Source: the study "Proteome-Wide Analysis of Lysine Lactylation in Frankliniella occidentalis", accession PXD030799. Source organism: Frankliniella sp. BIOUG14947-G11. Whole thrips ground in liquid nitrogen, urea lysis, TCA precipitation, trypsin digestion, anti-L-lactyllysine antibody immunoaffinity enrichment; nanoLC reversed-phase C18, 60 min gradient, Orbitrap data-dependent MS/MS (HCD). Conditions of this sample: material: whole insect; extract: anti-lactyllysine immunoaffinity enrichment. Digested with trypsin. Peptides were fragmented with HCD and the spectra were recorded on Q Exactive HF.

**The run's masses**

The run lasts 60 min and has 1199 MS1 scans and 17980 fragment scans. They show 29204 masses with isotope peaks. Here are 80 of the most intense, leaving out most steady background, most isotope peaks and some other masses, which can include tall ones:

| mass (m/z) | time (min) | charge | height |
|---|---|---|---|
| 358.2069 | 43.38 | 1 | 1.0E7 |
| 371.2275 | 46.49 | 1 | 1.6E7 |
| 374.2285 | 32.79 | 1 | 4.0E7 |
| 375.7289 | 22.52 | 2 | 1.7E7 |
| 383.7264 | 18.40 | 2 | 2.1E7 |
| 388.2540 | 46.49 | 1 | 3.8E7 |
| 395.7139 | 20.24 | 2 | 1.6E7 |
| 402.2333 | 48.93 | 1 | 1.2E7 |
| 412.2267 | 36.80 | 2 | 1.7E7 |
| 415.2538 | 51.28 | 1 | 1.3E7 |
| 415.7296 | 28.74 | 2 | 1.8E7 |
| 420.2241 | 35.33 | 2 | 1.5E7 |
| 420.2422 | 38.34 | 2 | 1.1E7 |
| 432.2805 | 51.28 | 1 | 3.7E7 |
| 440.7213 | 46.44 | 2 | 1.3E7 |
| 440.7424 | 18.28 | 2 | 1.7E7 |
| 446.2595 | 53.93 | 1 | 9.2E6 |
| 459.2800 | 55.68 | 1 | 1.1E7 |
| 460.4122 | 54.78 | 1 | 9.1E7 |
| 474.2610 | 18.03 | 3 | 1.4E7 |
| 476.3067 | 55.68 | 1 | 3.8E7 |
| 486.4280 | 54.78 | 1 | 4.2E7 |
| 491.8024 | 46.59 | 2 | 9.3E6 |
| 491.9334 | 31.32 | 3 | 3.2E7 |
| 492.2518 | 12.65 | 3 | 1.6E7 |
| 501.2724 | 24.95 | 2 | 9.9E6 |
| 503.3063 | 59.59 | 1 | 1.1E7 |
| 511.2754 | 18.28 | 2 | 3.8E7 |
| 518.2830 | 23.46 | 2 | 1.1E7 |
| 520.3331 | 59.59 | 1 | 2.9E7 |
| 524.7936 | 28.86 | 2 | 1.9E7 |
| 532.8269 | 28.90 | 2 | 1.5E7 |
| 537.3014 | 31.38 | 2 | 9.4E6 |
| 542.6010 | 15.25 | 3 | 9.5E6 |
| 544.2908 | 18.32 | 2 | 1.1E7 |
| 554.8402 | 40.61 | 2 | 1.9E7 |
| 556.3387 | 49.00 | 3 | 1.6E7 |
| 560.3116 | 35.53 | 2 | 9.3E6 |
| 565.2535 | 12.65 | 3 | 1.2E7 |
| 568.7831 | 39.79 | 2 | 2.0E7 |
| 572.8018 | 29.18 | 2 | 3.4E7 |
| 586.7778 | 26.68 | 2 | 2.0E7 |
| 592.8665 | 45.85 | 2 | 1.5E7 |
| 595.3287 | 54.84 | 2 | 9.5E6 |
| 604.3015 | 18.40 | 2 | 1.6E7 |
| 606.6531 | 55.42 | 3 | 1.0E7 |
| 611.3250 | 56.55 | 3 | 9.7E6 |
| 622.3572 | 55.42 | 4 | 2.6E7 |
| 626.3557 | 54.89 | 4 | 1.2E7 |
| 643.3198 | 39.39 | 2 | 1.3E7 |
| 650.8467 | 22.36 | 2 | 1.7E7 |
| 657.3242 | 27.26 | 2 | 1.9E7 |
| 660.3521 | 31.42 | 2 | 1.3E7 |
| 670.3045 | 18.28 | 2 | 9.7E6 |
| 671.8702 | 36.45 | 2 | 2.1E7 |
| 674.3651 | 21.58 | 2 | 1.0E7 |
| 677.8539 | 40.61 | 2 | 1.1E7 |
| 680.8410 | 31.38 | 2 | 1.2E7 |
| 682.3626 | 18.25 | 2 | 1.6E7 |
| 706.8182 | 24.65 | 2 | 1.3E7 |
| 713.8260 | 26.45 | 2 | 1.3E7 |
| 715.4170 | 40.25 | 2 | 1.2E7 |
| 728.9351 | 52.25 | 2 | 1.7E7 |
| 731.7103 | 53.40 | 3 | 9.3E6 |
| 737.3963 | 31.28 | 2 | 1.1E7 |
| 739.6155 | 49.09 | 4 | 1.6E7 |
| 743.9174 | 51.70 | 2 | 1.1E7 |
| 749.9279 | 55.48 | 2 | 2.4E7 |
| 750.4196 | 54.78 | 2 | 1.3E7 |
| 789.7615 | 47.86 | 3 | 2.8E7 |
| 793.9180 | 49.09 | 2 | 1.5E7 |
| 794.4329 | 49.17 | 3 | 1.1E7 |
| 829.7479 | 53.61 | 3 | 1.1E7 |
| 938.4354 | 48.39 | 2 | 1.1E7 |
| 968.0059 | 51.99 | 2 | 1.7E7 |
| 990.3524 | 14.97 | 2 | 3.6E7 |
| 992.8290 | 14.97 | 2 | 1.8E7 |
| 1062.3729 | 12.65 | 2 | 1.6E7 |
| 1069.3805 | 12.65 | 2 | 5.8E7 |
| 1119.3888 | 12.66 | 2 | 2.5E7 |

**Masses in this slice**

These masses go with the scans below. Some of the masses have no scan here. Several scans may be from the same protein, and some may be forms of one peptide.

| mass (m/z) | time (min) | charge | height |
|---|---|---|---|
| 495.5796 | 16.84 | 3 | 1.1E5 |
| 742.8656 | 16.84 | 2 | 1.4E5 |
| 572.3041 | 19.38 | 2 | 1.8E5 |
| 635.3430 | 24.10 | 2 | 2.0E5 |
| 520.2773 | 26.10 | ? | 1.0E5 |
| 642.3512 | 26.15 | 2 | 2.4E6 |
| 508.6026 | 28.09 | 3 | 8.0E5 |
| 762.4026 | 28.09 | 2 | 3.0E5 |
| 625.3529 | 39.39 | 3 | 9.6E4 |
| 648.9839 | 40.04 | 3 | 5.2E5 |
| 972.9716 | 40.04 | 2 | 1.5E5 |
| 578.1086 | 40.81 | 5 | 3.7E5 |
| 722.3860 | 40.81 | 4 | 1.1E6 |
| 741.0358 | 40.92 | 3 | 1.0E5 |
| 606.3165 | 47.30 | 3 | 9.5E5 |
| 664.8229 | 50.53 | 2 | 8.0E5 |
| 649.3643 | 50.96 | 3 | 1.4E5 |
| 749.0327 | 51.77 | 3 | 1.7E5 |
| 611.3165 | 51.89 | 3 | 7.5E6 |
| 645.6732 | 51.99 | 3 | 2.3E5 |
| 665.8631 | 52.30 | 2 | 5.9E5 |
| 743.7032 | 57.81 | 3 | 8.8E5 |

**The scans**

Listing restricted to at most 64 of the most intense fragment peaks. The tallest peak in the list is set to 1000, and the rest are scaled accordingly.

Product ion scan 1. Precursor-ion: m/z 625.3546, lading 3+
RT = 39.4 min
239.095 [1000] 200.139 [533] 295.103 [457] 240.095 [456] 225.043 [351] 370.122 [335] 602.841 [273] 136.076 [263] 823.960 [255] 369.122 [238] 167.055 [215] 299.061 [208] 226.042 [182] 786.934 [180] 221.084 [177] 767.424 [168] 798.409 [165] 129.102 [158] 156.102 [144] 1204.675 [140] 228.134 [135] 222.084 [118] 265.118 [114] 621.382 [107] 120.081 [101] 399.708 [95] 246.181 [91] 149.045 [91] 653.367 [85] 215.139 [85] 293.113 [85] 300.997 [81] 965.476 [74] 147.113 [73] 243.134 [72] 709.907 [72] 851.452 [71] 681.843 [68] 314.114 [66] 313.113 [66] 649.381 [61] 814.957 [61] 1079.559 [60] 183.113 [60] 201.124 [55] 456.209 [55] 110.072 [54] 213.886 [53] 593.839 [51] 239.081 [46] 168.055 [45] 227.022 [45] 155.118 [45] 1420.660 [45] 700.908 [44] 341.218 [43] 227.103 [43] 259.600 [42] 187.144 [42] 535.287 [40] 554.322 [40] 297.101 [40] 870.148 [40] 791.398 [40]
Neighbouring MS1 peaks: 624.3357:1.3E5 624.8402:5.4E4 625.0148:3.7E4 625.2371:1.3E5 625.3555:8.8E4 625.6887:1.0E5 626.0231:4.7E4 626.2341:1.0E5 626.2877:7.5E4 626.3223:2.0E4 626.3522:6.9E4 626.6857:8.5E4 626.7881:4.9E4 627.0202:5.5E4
Labelled peaks:
621.382 y5
554.322 y9++
1204.675 y10 +P
602.841 y10++
653.367 y11++ +T
709.907 y12++ +L
823.960 y14++ +LD
228.134 b2 +NI
341.218 b3 +L
767.424 b7
593.839 y10-H2O++
700.908 y12-H2O++
814.957 y14-H2O++
851.452 b8-NH3
200.139 a2
456.209 int. PTEQ
110.072 H immonium
Likeliest peptide: NILDLTPTEQKPIHVR (confidence 0.90)
Source protein: Vitellogenin-1 (LOC113202497, A0A6J1RUH2, Frankliniella occidentalis)

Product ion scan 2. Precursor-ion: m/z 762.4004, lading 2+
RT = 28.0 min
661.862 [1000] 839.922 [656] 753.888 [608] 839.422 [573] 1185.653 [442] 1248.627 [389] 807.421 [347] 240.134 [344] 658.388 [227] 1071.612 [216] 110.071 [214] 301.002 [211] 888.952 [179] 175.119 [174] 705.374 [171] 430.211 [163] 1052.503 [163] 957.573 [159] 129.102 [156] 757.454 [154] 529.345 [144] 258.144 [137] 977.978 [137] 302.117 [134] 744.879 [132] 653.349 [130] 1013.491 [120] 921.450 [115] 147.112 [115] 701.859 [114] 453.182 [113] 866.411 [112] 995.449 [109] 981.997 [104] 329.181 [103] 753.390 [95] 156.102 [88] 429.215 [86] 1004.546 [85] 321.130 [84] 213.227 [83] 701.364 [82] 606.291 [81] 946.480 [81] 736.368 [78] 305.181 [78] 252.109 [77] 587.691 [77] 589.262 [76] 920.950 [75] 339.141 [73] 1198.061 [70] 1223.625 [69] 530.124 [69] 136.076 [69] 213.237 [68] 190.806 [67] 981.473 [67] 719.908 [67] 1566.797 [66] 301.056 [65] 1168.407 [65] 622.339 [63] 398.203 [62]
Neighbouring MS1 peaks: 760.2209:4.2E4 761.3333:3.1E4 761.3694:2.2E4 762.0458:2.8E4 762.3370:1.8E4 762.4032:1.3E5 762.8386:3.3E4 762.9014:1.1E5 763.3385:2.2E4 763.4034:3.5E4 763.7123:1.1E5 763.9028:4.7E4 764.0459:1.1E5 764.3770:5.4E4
Labelled peaks:
175.119 y1 +R
529.345 y4 +LQL
658.388 y5 +E
757.454 y6 +V
957.573 y7 +K(+72.02)
1071.612 y8 +N
1185.653 y9 +N
661.862 y10++ +H
705.374 y11++ +S
339.141 b3 +NSH
453.182 b4 +N
866.411 b7 +NK(+72.02)V
995.449 b8 +E
653.349 y10-NH3++
321.130 b3-H2O
753.390 prec-H2O++
753.888 prec-NH3++
252.109 int. HN
110.071 H immonium
Likeliest peptide: NSHNNK(+72.02)VELQLR (confidence 0.90)
Source protein: Vitellogenin-1 (LOC113202497, A0A6J1RUH2, Frankliniella occidentalis)

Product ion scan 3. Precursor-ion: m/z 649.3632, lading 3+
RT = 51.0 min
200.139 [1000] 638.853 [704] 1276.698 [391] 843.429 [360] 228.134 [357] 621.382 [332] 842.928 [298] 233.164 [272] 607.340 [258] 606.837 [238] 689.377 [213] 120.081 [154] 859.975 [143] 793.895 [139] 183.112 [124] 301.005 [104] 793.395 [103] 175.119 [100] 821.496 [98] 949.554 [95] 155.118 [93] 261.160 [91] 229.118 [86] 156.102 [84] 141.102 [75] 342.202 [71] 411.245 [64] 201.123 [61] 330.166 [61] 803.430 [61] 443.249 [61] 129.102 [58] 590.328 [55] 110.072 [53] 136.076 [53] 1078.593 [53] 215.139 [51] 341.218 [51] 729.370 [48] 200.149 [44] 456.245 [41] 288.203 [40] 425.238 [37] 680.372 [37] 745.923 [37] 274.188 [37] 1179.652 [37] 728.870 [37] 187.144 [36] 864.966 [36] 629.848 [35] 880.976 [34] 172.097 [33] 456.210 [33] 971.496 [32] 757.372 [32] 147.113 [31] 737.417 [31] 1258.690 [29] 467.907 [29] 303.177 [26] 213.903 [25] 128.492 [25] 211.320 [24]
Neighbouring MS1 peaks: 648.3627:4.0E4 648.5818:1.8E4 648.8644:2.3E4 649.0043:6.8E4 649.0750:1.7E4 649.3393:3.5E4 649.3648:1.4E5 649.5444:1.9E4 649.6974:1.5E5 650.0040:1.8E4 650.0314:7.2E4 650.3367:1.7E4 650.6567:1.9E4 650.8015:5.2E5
Against scan 1, this peptide measures about 72.03 Da heavier. Recurring here: scan 1's b2, b3 and y5. Shifted by that mass, divided by the ion's charge: that scan's y9++ to 590.328, y10 to 1276.698, y10++ to 638.853, y11++ to 689.377, y12++ to 745.923.
Labelled peaks:
175.119 y1 +R
274.188 y2 +V
411.245 y3 +H
621.382 y5 +PI
821.496 y6 +K(+72.02)
949.554 y7 +Q
1078.593 y8 +E
1179.652 y9 +T
590.328 y9++
1276.698 y10 +P
638.853 y10++
689.377 y11++ +T
745.923 y12++ +L
803.430 y13++ +D
859.975 y14++ +L
228.134 b2 +NI
341.218 b3 +L
456.245 b4 +D
1258.690 y10-H2O
629.848 y10-H2O++
680.372 y11-H2O++
200.139 a2
187.144 int. LT-CO
201.123 int. LD-CO
215.139 int. LT
229.118 int. LD
330.166 int. DLT
342.202 int. ILD
443.249 int. LDLT
456.210 int. PTEQ
110.072 H immonium
Likeliest peptide: NILDLTPTEQK(+72.02)PIHVR (confidence 0.90)
Source protein: Vitellogenin-1 (LOC113202497, A0A6J1RUH2, Frankliniella occidentalis)

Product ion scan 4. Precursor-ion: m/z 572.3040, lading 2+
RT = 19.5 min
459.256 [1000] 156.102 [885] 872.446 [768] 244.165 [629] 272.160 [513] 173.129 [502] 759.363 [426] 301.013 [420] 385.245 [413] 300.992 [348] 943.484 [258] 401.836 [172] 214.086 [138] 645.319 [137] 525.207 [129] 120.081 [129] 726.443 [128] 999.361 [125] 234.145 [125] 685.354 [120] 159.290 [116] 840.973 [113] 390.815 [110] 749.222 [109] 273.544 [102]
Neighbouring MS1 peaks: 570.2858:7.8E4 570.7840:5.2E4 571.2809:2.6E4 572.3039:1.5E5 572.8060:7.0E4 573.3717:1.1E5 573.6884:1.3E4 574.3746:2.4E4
Labelled peaks:
234.145 y2 +SK
459.256 y4 +PQ
645.319 y6 +AD
759.363 y7 +N
872.446 y8 +L
943.484 y9 +A
272.160 b2 +K(+72.02)A
385.245 b3 +L
685.354 b6 +NAD
173.129 a1
244.165 a2
Likeliest peptide: K(+72.02)ALNADPQSK (confidence 0.90)
Source protein: Vitellogenin-1 (LOC113202497, A0A6J1RUH2, Frankliniella occidentalis)

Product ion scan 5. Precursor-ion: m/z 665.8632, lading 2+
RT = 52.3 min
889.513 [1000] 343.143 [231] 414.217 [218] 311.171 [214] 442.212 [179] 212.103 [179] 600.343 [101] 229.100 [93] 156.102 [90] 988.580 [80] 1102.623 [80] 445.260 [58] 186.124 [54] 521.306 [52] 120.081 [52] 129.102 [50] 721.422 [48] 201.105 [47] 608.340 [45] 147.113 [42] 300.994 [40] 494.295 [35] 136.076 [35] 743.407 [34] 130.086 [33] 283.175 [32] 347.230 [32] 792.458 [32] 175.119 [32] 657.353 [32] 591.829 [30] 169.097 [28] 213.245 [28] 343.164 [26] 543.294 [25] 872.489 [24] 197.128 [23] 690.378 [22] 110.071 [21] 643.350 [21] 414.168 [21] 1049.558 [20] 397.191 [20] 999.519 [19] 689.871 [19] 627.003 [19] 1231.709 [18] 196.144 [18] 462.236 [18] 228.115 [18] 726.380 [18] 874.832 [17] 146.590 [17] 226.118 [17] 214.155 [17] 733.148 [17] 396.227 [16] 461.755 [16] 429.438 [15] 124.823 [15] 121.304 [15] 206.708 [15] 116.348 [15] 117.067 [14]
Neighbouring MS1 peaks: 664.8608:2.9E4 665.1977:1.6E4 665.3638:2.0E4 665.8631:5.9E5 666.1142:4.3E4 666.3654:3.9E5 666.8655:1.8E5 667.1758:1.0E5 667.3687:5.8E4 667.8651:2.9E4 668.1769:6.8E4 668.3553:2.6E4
Labelled peaks:
147.113 y1 +K
347.230 y2 +K(+72.02)
494.295 y3 +F
608.340 y4 +N
721.422 y5 +L
792.458 y6 +A
889.513 y7 +P
445.260 y7++
988.580 y8 +V
1102.623 y9 +N
600.343 y10++ +P
229.100 b2 +MP
343.143 b3 +N
442.212 b4 +V
129.102 y1-H2O
130.086 y1-NH3
872.489 y7-NH3
591.829 y10-NH3++
201.105 a2
414.217 a4
657.353 prec-NH3++
169.097 int. PA
197.128 int. VP
212.103 int. PN
311.171 int. PNV
396.227 int. PALN
462.236 int. NFK(+72.02)
543.294 int. PALNF
743.407 int. PALNFK(+72.02)
120.081 F immonium
Likeliest peptide: MPNVPALNFK(+72.02)K (confidence 0.90)
Source protein: Vitellogenin-1 (LOC113202497, A0A6J1RUH2, Frankliniella occidentalis)

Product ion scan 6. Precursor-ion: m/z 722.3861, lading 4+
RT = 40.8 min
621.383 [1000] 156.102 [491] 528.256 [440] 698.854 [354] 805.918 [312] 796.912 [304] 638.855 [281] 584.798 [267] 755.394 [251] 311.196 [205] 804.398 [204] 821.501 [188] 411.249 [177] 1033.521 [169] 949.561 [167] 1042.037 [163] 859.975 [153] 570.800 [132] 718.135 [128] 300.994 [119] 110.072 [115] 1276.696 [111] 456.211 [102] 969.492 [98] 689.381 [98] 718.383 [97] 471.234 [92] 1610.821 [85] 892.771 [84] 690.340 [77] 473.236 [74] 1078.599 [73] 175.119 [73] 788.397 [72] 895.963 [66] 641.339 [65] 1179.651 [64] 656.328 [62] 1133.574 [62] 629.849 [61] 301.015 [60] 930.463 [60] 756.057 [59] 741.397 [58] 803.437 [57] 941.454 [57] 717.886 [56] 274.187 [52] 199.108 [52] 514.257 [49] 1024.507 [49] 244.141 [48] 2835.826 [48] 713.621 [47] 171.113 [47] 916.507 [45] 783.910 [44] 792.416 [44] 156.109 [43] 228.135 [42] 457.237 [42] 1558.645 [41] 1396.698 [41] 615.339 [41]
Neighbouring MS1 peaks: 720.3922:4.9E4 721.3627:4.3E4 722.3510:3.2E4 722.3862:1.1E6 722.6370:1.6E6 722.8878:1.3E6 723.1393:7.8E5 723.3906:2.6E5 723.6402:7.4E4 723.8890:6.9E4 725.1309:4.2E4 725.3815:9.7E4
Compared with scan 3, the neutral mass is about 940.45 Da heavier. Recurring here: scan 3's y7, y8, y9, y10, y10++, y11++, y13++ and y14++. Shifted by that mass: that scan's b4 to 1396.698 (b12 here).
Labelled peaks:
175.119 y1 +R
274.187 y2 +V
411.249 y3 +H
621.383 y5 +PI
311.196 y5++
821.501 y6 +K(+72.02)
949.561 y7 +Q
1078.599 y8 +E
1179.651 y9 +T
1276.696 y10 +P
638.855 y10++
689.381 y11++ +T
803.437 y13++ +DL
859.975 y14++ +L
916.507 y15++ +I
244.141 b2 +SR
804.398 b7
941.454 b8 +H
471.234 b8++
528.256 b9++ +N
584.798 b10++ +I
641.339 b11++ +L
1396.698 b12 +D
698.854 b12++
755.394 b13++ +L
1610.821 b14 +T
805.918 b14++
969.492 b17++ +PTE
1033.521 b18++ +Q
1133.574 b19++ +K(+72.02)
756.057 b19+++
788.397 b20+++ +P
629.849 y10-H2O++
690.340 b12-NH3++
796.912 b14-H2O++
895.963 b16-H2O++
1024.507 b18-H2O++
717.886 prec-H2O++++
718.135 prec-NH3++++
171.113 int. TP-CO
199.108 int. TP
228.135 int. NI
456.211 int. PTEQ
656.328 int. PTEQK(+72.02)
110.072 H immonium
718.383 prec-NH3++++ isotope
Likeliest peptide: SRPYTAQHNILDLTPTEQK(+72.02)PIHVR (confidence 0.90)
Source protein: Vitellogenin-1 (LOC113202497, A0A6J1RUH2, Frankliniella occidentalis)

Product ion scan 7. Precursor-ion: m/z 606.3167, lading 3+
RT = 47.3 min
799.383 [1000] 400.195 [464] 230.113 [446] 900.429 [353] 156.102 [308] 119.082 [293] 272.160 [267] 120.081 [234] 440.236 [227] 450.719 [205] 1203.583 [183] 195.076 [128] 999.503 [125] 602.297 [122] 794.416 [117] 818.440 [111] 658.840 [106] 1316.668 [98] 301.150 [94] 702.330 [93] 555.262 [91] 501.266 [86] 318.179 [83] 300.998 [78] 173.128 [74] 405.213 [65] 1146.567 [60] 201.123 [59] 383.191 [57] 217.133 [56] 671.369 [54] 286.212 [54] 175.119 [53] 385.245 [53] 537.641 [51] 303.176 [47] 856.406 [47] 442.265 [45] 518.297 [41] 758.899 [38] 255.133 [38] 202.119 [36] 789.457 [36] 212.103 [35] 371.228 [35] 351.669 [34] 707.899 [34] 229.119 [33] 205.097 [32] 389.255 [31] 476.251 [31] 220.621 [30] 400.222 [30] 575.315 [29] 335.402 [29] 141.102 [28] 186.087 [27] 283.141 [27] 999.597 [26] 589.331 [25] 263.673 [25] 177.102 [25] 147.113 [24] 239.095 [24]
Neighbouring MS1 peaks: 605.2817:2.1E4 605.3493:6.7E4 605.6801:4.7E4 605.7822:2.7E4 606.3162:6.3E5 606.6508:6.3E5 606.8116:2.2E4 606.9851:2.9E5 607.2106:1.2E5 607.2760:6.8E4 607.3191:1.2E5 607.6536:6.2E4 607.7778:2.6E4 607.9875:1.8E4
Labelled peaks:
175.119 y1 +R
303.176 y2 +Q
440.236 y3 +H
220.621 y3++
555.262 y4 +D
702.330 y5 +F
351.669 y5++
799.383 y6 +P
400.195 y6++
900.429 y7 +T
450.719 y7++
999.503 y8 +V
1146.567 y9 +F
1203.583 y10 +G
602.297 y10++
1316.668 y11 +I
658.840 y11++
758.899 y12++ +K(+72.02)
794.416 y13++ +A
230.113 b2 +TQ
301.150 b3 +A
501.266 b4 +K(+72.02)
671.369 b6 +IG
818.440 b7 +F
212.103 b2-H2O
283.141 b3-H2O
202.119 a2
173.128 int. VT-CO
177.102 int. GF-CO
201.123 int. VT
205.097 int. GF
272.160 int. AK(+72.02)
318.179 int. IGF
371.228 int. K(+72.02)IG
385.245 int. AK(+72.02)I
405.213 int. GFVT
442.265 int. AK(+72.02)IG
518.297 int. K(+72.02)IGF
120.081 F immonium
Likeliest peptide: TQAK(+72.02)IGFVTPFDHQR (confidence 0.45); else TQAK(+72.02)LGFVTPFDHQR (confidence 0.45)
Source protein: Vitellogenin-1 (LOC113202497, A0A6J1RUH2, Frankliniella occidentalis)

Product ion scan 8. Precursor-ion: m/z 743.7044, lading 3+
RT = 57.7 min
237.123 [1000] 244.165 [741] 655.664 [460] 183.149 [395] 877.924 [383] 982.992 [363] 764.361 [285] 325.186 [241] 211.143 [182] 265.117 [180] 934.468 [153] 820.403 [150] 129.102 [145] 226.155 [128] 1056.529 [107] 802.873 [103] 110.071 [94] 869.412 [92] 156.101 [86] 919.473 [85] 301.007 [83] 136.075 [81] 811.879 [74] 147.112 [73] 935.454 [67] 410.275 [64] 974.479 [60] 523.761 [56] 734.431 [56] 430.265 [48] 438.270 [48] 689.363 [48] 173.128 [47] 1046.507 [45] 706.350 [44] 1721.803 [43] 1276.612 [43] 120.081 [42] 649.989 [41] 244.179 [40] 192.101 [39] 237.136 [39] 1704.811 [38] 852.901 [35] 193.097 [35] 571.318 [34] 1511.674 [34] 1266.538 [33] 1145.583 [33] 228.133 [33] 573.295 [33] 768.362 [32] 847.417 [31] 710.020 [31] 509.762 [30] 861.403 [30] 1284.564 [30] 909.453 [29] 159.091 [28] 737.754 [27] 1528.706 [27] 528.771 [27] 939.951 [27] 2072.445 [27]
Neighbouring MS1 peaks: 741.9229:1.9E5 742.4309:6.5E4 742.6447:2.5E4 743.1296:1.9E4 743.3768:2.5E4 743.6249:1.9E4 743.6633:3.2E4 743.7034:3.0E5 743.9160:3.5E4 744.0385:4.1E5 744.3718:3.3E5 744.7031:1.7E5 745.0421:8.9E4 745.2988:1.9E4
Labelled peaks:
147.112 y1 +K
244.165 y2 +P
430.265 y4 +SV
689.363 y6 +MQ
820.403 y7 +M
919.473 y8 +V
1056.529 y9 +H
528.771 y9++
764.361 y13++
877.924 y15++ +NL
934.468 y16++ +L
982.992 y17++ +P
655.664 y17+++
710.020 y18+++ +Y
265.117 b2 +TY
129.102 y1-H2O
226.155 y2-H2O
869.412 y15-NH3++
974.479 y17-NH3++
237.123 a2
183.149 int. PL-CO
211.143 int. PL
228.133 int. LN
325.186 int. PLN
438.270 int. PLNL
110.071 H immonium
136.075 Y immonium
159.091 W immonium
Likeliest peptide: TYPLNLGNNWHVMMQSVPK (confidence 0.65); else TYPLNLGNNWHVMM(+15.99)QAVPK (confidence 0.35)
Source protein: Vitellogenin-1 (LOC113202497, A0A6J1RUH2, Frankliniella occidentalis), if the peptide is right

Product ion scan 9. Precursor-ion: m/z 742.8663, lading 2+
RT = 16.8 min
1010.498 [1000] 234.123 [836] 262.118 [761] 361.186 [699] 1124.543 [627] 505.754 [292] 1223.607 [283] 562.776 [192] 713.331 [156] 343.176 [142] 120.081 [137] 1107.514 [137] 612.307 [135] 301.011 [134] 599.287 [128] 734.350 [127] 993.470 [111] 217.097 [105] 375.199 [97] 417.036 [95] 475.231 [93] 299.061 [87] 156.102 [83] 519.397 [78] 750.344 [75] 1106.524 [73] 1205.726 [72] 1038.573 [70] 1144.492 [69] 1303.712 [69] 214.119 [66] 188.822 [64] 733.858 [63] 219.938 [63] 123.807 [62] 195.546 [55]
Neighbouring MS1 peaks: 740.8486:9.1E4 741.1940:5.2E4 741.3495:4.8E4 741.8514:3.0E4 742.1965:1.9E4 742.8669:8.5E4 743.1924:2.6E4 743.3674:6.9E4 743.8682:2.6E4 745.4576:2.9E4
Labelled peaks:
375.199 y3 +NNK
599.287 y5 +SH
713.331 y6 +N
1010.498 y8 +PK(+72.02)
505.754 y8++
1124.543 y9 +N
562.776 y9++
1223.607 y10 +V
612.307 y10++
262.118 b2 +NF
361.186 b3 +V
475.231 b4 +N
993.470 y8-NH3
1106.524 y9-H2O
1107.514 y9-NH3
343.176 b3-H2O
234.123 a2
733.858 prec-H2O++
734.350 prec-NH3++
214.119 int. VN
120.081 F immonium
Likeliest peptide: NFVNPK(+72.02)NSHNNK (confidence 0.90)
Source protein: Vitellogenin-1 (LOC113202497, A0A6J1RUH2, Frankliniella occidentalis)

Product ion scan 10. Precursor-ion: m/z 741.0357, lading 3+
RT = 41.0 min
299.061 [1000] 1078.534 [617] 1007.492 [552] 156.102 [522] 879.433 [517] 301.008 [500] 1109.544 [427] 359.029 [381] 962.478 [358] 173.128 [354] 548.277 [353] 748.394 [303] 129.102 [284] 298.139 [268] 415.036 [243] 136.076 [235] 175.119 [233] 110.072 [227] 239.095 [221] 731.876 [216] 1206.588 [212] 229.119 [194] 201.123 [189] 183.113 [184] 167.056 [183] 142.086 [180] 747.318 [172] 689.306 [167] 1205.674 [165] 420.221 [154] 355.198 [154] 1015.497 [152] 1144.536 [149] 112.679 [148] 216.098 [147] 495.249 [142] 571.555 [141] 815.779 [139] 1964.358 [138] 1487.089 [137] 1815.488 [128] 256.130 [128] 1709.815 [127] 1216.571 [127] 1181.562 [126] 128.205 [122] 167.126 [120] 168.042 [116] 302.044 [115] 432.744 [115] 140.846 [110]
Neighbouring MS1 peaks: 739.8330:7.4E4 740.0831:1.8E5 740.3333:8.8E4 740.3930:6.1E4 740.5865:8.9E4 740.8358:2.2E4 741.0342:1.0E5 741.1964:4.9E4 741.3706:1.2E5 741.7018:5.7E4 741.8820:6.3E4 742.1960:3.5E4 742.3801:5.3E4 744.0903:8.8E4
Labelled peaks:
175.119 y1 +R
420.221 y4 +SSA
548.277 y5 +Q
748.394 y6 +K(+72.02)
879.433 y7 +M
1007.492 y8 +Q
1078.534 y9 +A
1206.588 y10 +Q
229.119 b2 +LD
689.306 b7
1015.497 b10 +INV
495.249 y8-H2O++
298.139 b3-H2O
201.123 a2
Likeliest peptide: LDSSASQINVQAQMK(+72.02)QSSAR (confidence 0.75)
Source protein: Vitellogenin-1 (LOC113202497, A0A6J1RUH2, Frankliniella occidentalis), if the peptide is right

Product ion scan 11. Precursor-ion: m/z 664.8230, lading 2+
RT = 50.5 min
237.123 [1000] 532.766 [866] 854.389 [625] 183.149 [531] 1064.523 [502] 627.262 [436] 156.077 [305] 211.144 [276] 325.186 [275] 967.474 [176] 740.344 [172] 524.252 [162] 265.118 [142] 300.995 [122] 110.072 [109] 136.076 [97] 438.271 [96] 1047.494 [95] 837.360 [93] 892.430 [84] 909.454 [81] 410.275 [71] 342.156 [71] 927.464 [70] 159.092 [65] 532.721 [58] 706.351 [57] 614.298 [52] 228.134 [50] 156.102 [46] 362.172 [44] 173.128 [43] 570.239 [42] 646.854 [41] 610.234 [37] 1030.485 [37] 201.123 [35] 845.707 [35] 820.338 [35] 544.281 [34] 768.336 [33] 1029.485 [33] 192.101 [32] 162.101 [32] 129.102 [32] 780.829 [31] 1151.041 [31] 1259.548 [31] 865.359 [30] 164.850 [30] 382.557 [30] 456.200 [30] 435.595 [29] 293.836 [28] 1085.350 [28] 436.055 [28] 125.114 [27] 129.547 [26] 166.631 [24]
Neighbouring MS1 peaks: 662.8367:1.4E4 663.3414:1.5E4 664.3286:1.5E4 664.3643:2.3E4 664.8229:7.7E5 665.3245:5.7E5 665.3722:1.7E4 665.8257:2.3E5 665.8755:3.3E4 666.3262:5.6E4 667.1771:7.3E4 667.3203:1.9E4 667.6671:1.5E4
Labelled peaks:
156.077 y1 +H
342.156 y2 +W
456.200 y3 +N
570.239 y4 +N
627.262 y5 +G
740.344 y6 +L
854.389 y7 +N
967.474 y8 +L
1064.523 y9 +P
532.766 y9++
614.298 y10++ +Y
265.118 b2 +TY
362.172 b3 +P
610.234 y5-NH3
837.360 y7-NH3
1047.494 y9-NH3
524.252 y9-NH3++
237.123 a2
183.149 int. PL-CO
211.144 int. PL
228.134 int. LN
325.186 int. PLN
438.271 int. PLNL
110.072 H immonium
136.076 Y immonium
159.092 W immonium
Likeliest peptide: TYPLNLGNNWH (confidence 0.99)
Source protein: Vitellogenin-1 (LOC113202497, A0A6J1RUH2, Frankliniella occidentalis)

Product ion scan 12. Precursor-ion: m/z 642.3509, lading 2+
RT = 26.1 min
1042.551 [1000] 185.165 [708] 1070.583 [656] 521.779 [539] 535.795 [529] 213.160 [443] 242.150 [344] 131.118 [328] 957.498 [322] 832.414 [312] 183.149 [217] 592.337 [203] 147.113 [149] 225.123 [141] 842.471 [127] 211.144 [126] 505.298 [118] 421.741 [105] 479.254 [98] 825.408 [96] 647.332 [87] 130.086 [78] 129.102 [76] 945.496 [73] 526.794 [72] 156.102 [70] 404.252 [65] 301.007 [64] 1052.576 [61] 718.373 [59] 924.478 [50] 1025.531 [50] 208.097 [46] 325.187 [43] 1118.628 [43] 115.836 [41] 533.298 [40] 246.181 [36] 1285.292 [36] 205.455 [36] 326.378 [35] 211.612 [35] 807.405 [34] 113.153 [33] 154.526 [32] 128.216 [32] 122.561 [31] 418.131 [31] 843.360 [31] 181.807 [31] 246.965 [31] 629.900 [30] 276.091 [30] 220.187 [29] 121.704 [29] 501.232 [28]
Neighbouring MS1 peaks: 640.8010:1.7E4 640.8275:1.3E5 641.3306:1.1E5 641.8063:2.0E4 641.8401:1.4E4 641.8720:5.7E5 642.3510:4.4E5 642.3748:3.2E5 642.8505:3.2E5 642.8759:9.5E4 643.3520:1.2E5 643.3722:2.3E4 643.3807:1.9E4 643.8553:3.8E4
Labelled peaks:
147.113 y1 +K
533.298 y4 +K(+72.02)DA
647.332 y5 +N
718.373 y6 +A
832.414 y7 +N
945.496 y8 +I
1042.551 y9 +P
521.779 y9++
242.150 b2 +LQ
129.102 y1-H2O
130.086 y1-NH3
1025.531 y9-NH3
225.123 b2-NH3
325.187 int. PIN
501.232 int. ANK(+72.02)D
Likeliest peptide: LQPINANK(+72.02)DAK (confidence 0.90)
Source protein: Vitellogenin-1 (LOC113202497, A0A6J1RUH2, Frankliniella occidentalis)

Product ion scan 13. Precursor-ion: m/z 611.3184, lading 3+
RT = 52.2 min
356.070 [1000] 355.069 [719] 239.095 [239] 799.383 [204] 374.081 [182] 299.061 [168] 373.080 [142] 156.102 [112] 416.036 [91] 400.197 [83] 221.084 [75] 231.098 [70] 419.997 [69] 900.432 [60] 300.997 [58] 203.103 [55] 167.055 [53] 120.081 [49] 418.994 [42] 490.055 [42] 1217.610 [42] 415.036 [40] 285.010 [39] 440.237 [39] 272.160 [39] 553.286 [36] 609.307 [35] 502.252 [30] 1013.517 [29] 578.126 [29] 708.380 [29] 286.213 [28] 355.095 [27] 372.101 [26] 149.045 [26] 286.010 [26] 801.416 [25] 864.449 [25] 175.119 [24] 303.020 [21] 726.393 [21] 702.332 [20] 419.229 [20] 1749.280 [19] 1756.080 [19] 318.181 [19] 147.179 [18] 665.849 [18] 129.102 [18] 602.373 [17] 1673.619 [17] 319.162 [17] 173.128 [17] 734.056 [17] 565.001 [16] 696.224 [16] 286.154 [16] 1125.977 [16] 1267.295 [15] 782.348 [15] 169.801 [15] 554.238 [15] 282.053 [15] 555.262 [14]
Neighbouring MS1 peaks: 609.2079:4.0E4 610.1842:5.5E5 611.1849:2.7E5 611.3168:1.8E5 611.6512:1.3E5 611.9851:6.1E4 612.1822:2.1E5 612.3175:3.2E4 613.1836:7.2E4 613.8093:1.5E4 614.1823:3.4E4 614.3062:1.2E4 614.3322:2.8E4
Labelled peaks:
175.119 y1 +R
440.237 y3 +HQ
555.262 y4 +D
702.332 y5 +F
799.383 y6 +P
400.197 y6++
900.432 y7 +T
231.098 b2 +TQ(+0.98)
286.154 y2-NH3
203.103 a2
120.081 F immonium
Likeliest peptide: TQ(+0.98)AK(+86.04)IGFVTPFDHQR (confidence 0.40)
Source protein: Vitellogenin-1 (LOC113202497, A0A6J1RUH2, Frankliniella occidentalis), if the peptide is right

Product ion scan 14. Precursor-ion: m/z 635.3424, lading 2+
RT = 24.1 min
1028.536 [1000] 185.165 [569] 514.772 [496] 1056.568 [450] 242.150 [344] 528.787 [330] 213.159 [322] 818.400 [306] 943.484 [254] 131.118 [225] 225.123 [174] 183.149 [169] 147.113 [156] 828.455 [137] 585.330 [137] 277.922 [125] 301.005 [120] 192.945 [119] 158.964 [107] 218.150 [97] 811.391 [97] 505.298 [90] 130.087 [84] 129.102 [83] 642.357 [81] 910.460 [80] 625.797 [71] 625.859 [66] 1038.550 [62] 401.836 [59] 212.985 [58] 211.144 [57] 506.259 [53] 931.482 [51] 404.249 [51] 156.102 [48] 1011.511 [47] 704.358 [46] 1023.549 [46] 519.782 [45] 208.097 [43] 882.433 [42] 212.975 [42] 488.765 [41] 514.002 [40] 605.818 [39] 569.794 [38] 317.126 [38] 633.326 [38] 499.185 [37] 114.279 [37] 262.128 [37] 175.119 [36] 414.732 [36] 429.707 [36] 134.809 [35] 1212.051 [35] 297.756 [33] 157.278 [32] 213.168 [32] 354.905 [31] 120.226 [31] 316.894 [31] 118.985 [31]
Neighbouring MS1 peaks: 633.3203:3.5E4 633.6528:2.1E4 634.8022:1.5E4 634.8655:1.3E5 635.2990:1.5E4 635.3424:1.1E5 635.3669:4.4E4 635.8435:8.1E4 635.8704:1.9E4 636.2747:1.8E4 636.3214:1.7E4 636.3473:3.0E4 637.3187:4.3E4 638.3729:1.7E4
Against scan 12, this peptide measures about 14.02 Da lighter. The peaks in common include that scan's b2 and y1. Shifted by that mass: scan 12's y5 to 633.326, y6 to 704.358, y7 to 818.400, y8 to 931.482, y9 to 1028.536.
Labelled peaks:
147.113 y1 +K
218.150 y2 +A
633.326 y5 +NK(+58.01)D
704.358 y6 +A
818.400 y7 +N
931.482 y8 +I
1028.536 y9 +P
514.772 y9++
242.150 b2 +LQ
129.102 y1-H2O
130.087 y1-NH3
1011.511 y9-NH3
506.259 y9-NH3++
569.794 y10-H2O++
225.123 b2-NH3
Likeliest peptide: LQPINANK(+58.01)DAK (confidence 0.70)
Source protein: Vitellogenin-1 (LOC113202497, A0A6J1RUH2, Frankliniella occidentalis), if the peptide is right

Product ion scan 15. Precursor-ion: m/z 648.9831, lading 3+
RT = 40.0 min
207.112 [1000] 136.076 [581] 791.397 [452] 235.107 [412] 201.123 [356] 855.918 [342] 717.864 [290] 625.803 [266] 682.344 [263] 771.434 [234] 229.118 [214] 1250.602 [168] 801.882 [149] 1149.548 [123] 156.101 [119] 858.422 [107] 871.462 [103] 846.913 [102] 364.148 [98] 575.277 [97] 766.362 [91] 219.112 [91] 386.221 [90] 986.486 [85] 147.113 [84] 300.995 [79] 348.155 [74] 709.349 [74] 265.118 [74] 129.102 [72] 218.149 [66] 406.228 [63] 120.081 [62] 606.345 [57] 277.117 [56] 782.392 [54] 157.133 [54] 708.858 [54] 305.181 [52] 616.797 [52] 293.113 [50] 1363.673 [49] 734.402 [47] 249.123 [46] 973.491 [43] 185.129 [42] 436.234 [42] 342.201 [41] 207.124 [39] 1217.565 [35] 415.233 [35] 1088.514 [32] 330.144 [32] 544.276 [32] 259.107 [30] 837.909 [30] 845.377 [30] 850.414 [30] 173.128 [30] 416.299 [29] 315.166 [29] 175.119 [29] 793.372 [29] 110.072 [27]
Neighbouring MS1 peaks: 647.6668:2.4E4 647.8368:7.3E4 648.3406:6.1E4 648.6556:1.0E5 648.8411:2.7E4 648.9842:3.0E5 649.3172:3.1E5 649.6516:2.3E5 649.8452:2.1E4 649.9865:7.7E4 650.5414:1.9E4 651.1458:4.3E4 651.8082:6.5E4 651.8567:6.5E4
Labelled peaks:
147.113 y1 +K
218.149 y2 +A
305.181 y3 +S
406.228 y4 +T
606.345 y5 +K(+72.02)
734.402 y6 +Q
871.462 y7 +H
436.234 y7++
986.486 y8 +D
1149.548 y9 +Y
575.277 y9++
1250.602 y10 +T
625.803 y10++
1363.673 y11 +L
682.344 y11++
717.864 y12++ +A
791.397 y13++ +F
855.918 y14++ +E
235.107 b2 +AY
364.148 b3 +E
129.102 y1-H2O
201.123 y2-NH3
616.797 y10-H2O++
708.858 y12-H2O++
709.349 y12-NH3++
782.392 y13-H2O++
846.913 y14-H2O++
207.112 a2
157.133 int. AL-CO
185.129 int. AL
219.112 int. FA
249.123 int. EF-CO
259.107 int. EF-H2O
265.118 int. TY
277.117 int. EF
293.113 int. YE
330.144 int. EFA-H2O
348.155 int. EFA
110.072 H immonium
120.081 F immonium
136.076 Y immonium
Likeliest peptide: AYEFALTYDHQK(+72.02)TSAK (confidence 0.90)
Source protein: Vitellogenin-1 (LOC113202497, A0A6J1RUH2, Frankliniella occidentalis)

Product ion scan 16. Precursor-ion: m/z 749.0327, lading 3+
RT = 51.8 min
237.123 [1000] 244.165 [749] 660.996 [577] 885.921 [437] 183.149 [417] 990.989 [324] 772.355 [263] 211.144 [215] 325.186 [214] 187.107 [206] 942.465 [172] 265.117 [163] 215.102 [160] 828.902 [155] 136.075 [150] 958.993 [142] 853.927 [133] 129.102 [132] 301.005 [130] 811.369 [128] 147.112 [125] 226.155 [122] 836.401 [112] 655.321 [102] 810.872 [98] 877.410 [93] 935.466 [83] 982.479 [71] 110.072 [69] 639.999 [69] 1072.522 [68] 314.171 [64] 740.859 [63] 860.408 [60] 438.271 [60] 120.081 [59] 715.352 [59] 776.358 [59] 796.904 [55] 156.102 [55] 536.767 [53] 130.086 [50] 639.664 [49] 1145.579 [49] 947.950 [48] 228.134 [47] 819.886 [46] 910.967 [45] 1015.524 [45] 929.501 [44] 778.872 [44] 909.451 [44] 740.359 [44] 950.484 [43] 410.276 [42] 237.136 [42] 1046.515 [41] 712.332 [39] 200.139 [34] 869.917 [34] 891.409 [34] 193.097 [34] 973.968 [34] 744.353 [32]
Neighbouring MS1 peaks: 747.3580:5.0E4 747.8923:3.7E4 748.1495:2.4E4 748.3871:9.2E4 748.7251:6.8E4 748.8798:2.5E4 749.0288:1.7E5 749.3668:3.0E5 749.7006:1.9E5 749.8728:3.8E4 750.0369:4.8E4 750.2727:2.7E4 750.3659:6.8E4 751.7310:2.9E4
Compared with scan 11, this peptide measures about 916.44 Da heavier. The peaks in common include scan 11's b2. Shifted by that mass, divided by the ion's charge: that scan's y1 to 1072.522 (y9 here), y9++ to 990.989 (y17++ here).
Labelled peaks:
147.112 y1 +K
244.165 y2 +P
836.401 y7
935.466 y8 +V
1072.522 y9 +H
536.767 y9++
772.355 y13++
828.902 y14++ +L
885.921 y15++ +N
942.465 y16++ +L
990.989 y17++ +P
660.996 y17+++
715.352 y18+++ +Y
265.117 b2 +TY
778.872 b13++
129.102 y1-H2O
130.086 y1-NH3
226.155 y2-H2O
740.359 y13-CH4SO++
796.904 y14-CH4SO++
853.927 y15-CH4SO++
877.410 y15-NH3++
958.993 y17-CH4SO++
982.479 y17-NH3++
237.123 a2
183.149 int. PL-CO
187.107 int. SV
200.139 int. LN-CO
211.144 int. PL
228.134 int. LN
237.136 int. HV
325.186 int. PLN
438.271 int. PLNL
110.072 H immonium
136.075 Y immonium
740.859 y13-CH4SO++ isotope
Likeliest peptide: TYPLNLGNNWHVM(+15.99)MQSVPK (confidence 0.65); else TYPLNLGNNWHVMM(+15.99)QSVPK (confidence 0.30)
Source protein: Vitellogenin-1 (LOC113202497, A0A6J1RUH2, Frankliniella occidentalis)

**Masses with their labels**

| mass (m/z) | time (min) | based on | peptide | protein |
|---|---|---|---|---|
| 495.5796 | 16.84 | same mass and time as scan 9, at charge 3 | NFVNPK(+72.02)NSHNNK | Vitellogenin-1 (A0A6J1RUH2) |
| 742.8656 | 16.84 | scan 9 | NFVNPK(+72.02)NSHNNK | Vitellogenin-1 (A0A6J1RUH2) |
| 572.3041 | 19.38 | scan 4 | K(+72.02)ALNADPQSK | Vitellogenin-1 (A0A6J1RUH2) |
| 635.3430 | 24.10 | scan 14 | LQPINANK(+58.01)DAK (uncertain) | Vitellogenin-1 (A0A6J1RUH2), if the peptide is right |
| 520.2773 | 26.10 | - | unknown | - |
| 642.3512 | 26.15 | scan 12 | LQPINANK(+72.02)DAK | Vitellogenin-1 (A0A6J1RUH2) |
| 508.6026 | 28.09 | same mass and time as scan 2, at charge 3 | NSHNNK(+72.02)VELQLR | Vitellogenin-1 (A0A6J1RUH2) |
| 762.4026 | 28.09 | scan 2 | NSHNNK(+72.02)VELQLR | Vitellogenin-1 (A0A6J1RUH2) |
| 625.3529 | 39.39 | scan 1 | NILDLTPTEQKPIHVR | Vitellogenin-1 (A0A6J1RUH2) |
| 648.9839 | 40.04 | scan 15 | AYEFALTYDHQK(+72.02)TSAK | Vitellogenin-1 (A0A6J1RUH2) |
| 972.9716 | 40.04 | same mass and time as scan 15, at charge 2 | AYEFALTYDHQK(+72.02)TSAK | Vitellogenin-1 (A0A6J1RUH2) |
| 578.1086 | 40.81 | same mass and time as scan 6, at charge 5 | SRPYTAQHNILDLTPTEQK(+72.02)PIHVR | Vitellogenin-1 (A0A6J1RUH2) |
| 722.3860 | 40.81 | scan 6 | SRPYTAQHNILDLTPTEQK(+72.02)PIHVR | Vitellogenin-1 (A0A6J1RUH2) |
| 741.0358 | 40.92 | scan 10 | LDSSASQINVQAQMK(+72.02)QSSAR (uncertain) | Vitellogenin-1 (A0A6J1RUH2), if the peptide is right |
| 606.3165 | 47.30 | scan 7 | TQAK(+72.02)IGFVTPFDHQR (I or L uncertain) | Vitellogenin-1 (A0A6J1RUH2) |
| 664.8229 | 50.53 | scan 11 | TYPLNLGNNWH | Vitellogenin-1 (A0A6J1RUH2) |
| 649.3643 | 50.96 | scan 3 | NILDLTPTEQK(+72.02)PIHVR | Vitellogenin-1 (A0A6J1RUH2) |
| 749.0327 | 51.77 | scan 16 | TYPLNLGNNWHVM(+15.99)MQSVPK (site uncertain) | Vitellogenin-1 (A0A6J1RUH2) |
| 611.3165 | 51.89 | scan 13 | TQ(+0.98)AK(+86.04)IGFVTPFDHQR (only a guess) | Vitellogenin-1 (A0A6J1RUH2), if the peptide is right |
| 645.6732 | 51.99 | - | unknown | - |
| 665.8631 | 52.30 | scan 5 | MPNVPALNFK(+72.02)K | Vitellogenin-1 (A0A6J1RUH2) |
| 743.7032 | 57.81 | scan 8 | TYPLNLGNNWHVMMQSVPK (uncertain) | Vitellogenin-1 (A0A6J1RUH2), if the peptide is right |

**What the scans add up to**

- Scans 1, 2, 3, 4, 5, 6, 7, 9, 11, 12, 15 and 16: 11 peptides of Vitellogenin-1 (LOC113202497, A0A6J1RUH2, Frankliniella occidentalis). These scans cover residues 1176-1190, 1222-1232, 1238-1261, 1319-1334, 1477-1496, 1601-1618 and 1690-1708 of its 2014 residues. Scans 8, 10, 13 and 14 may belong here too.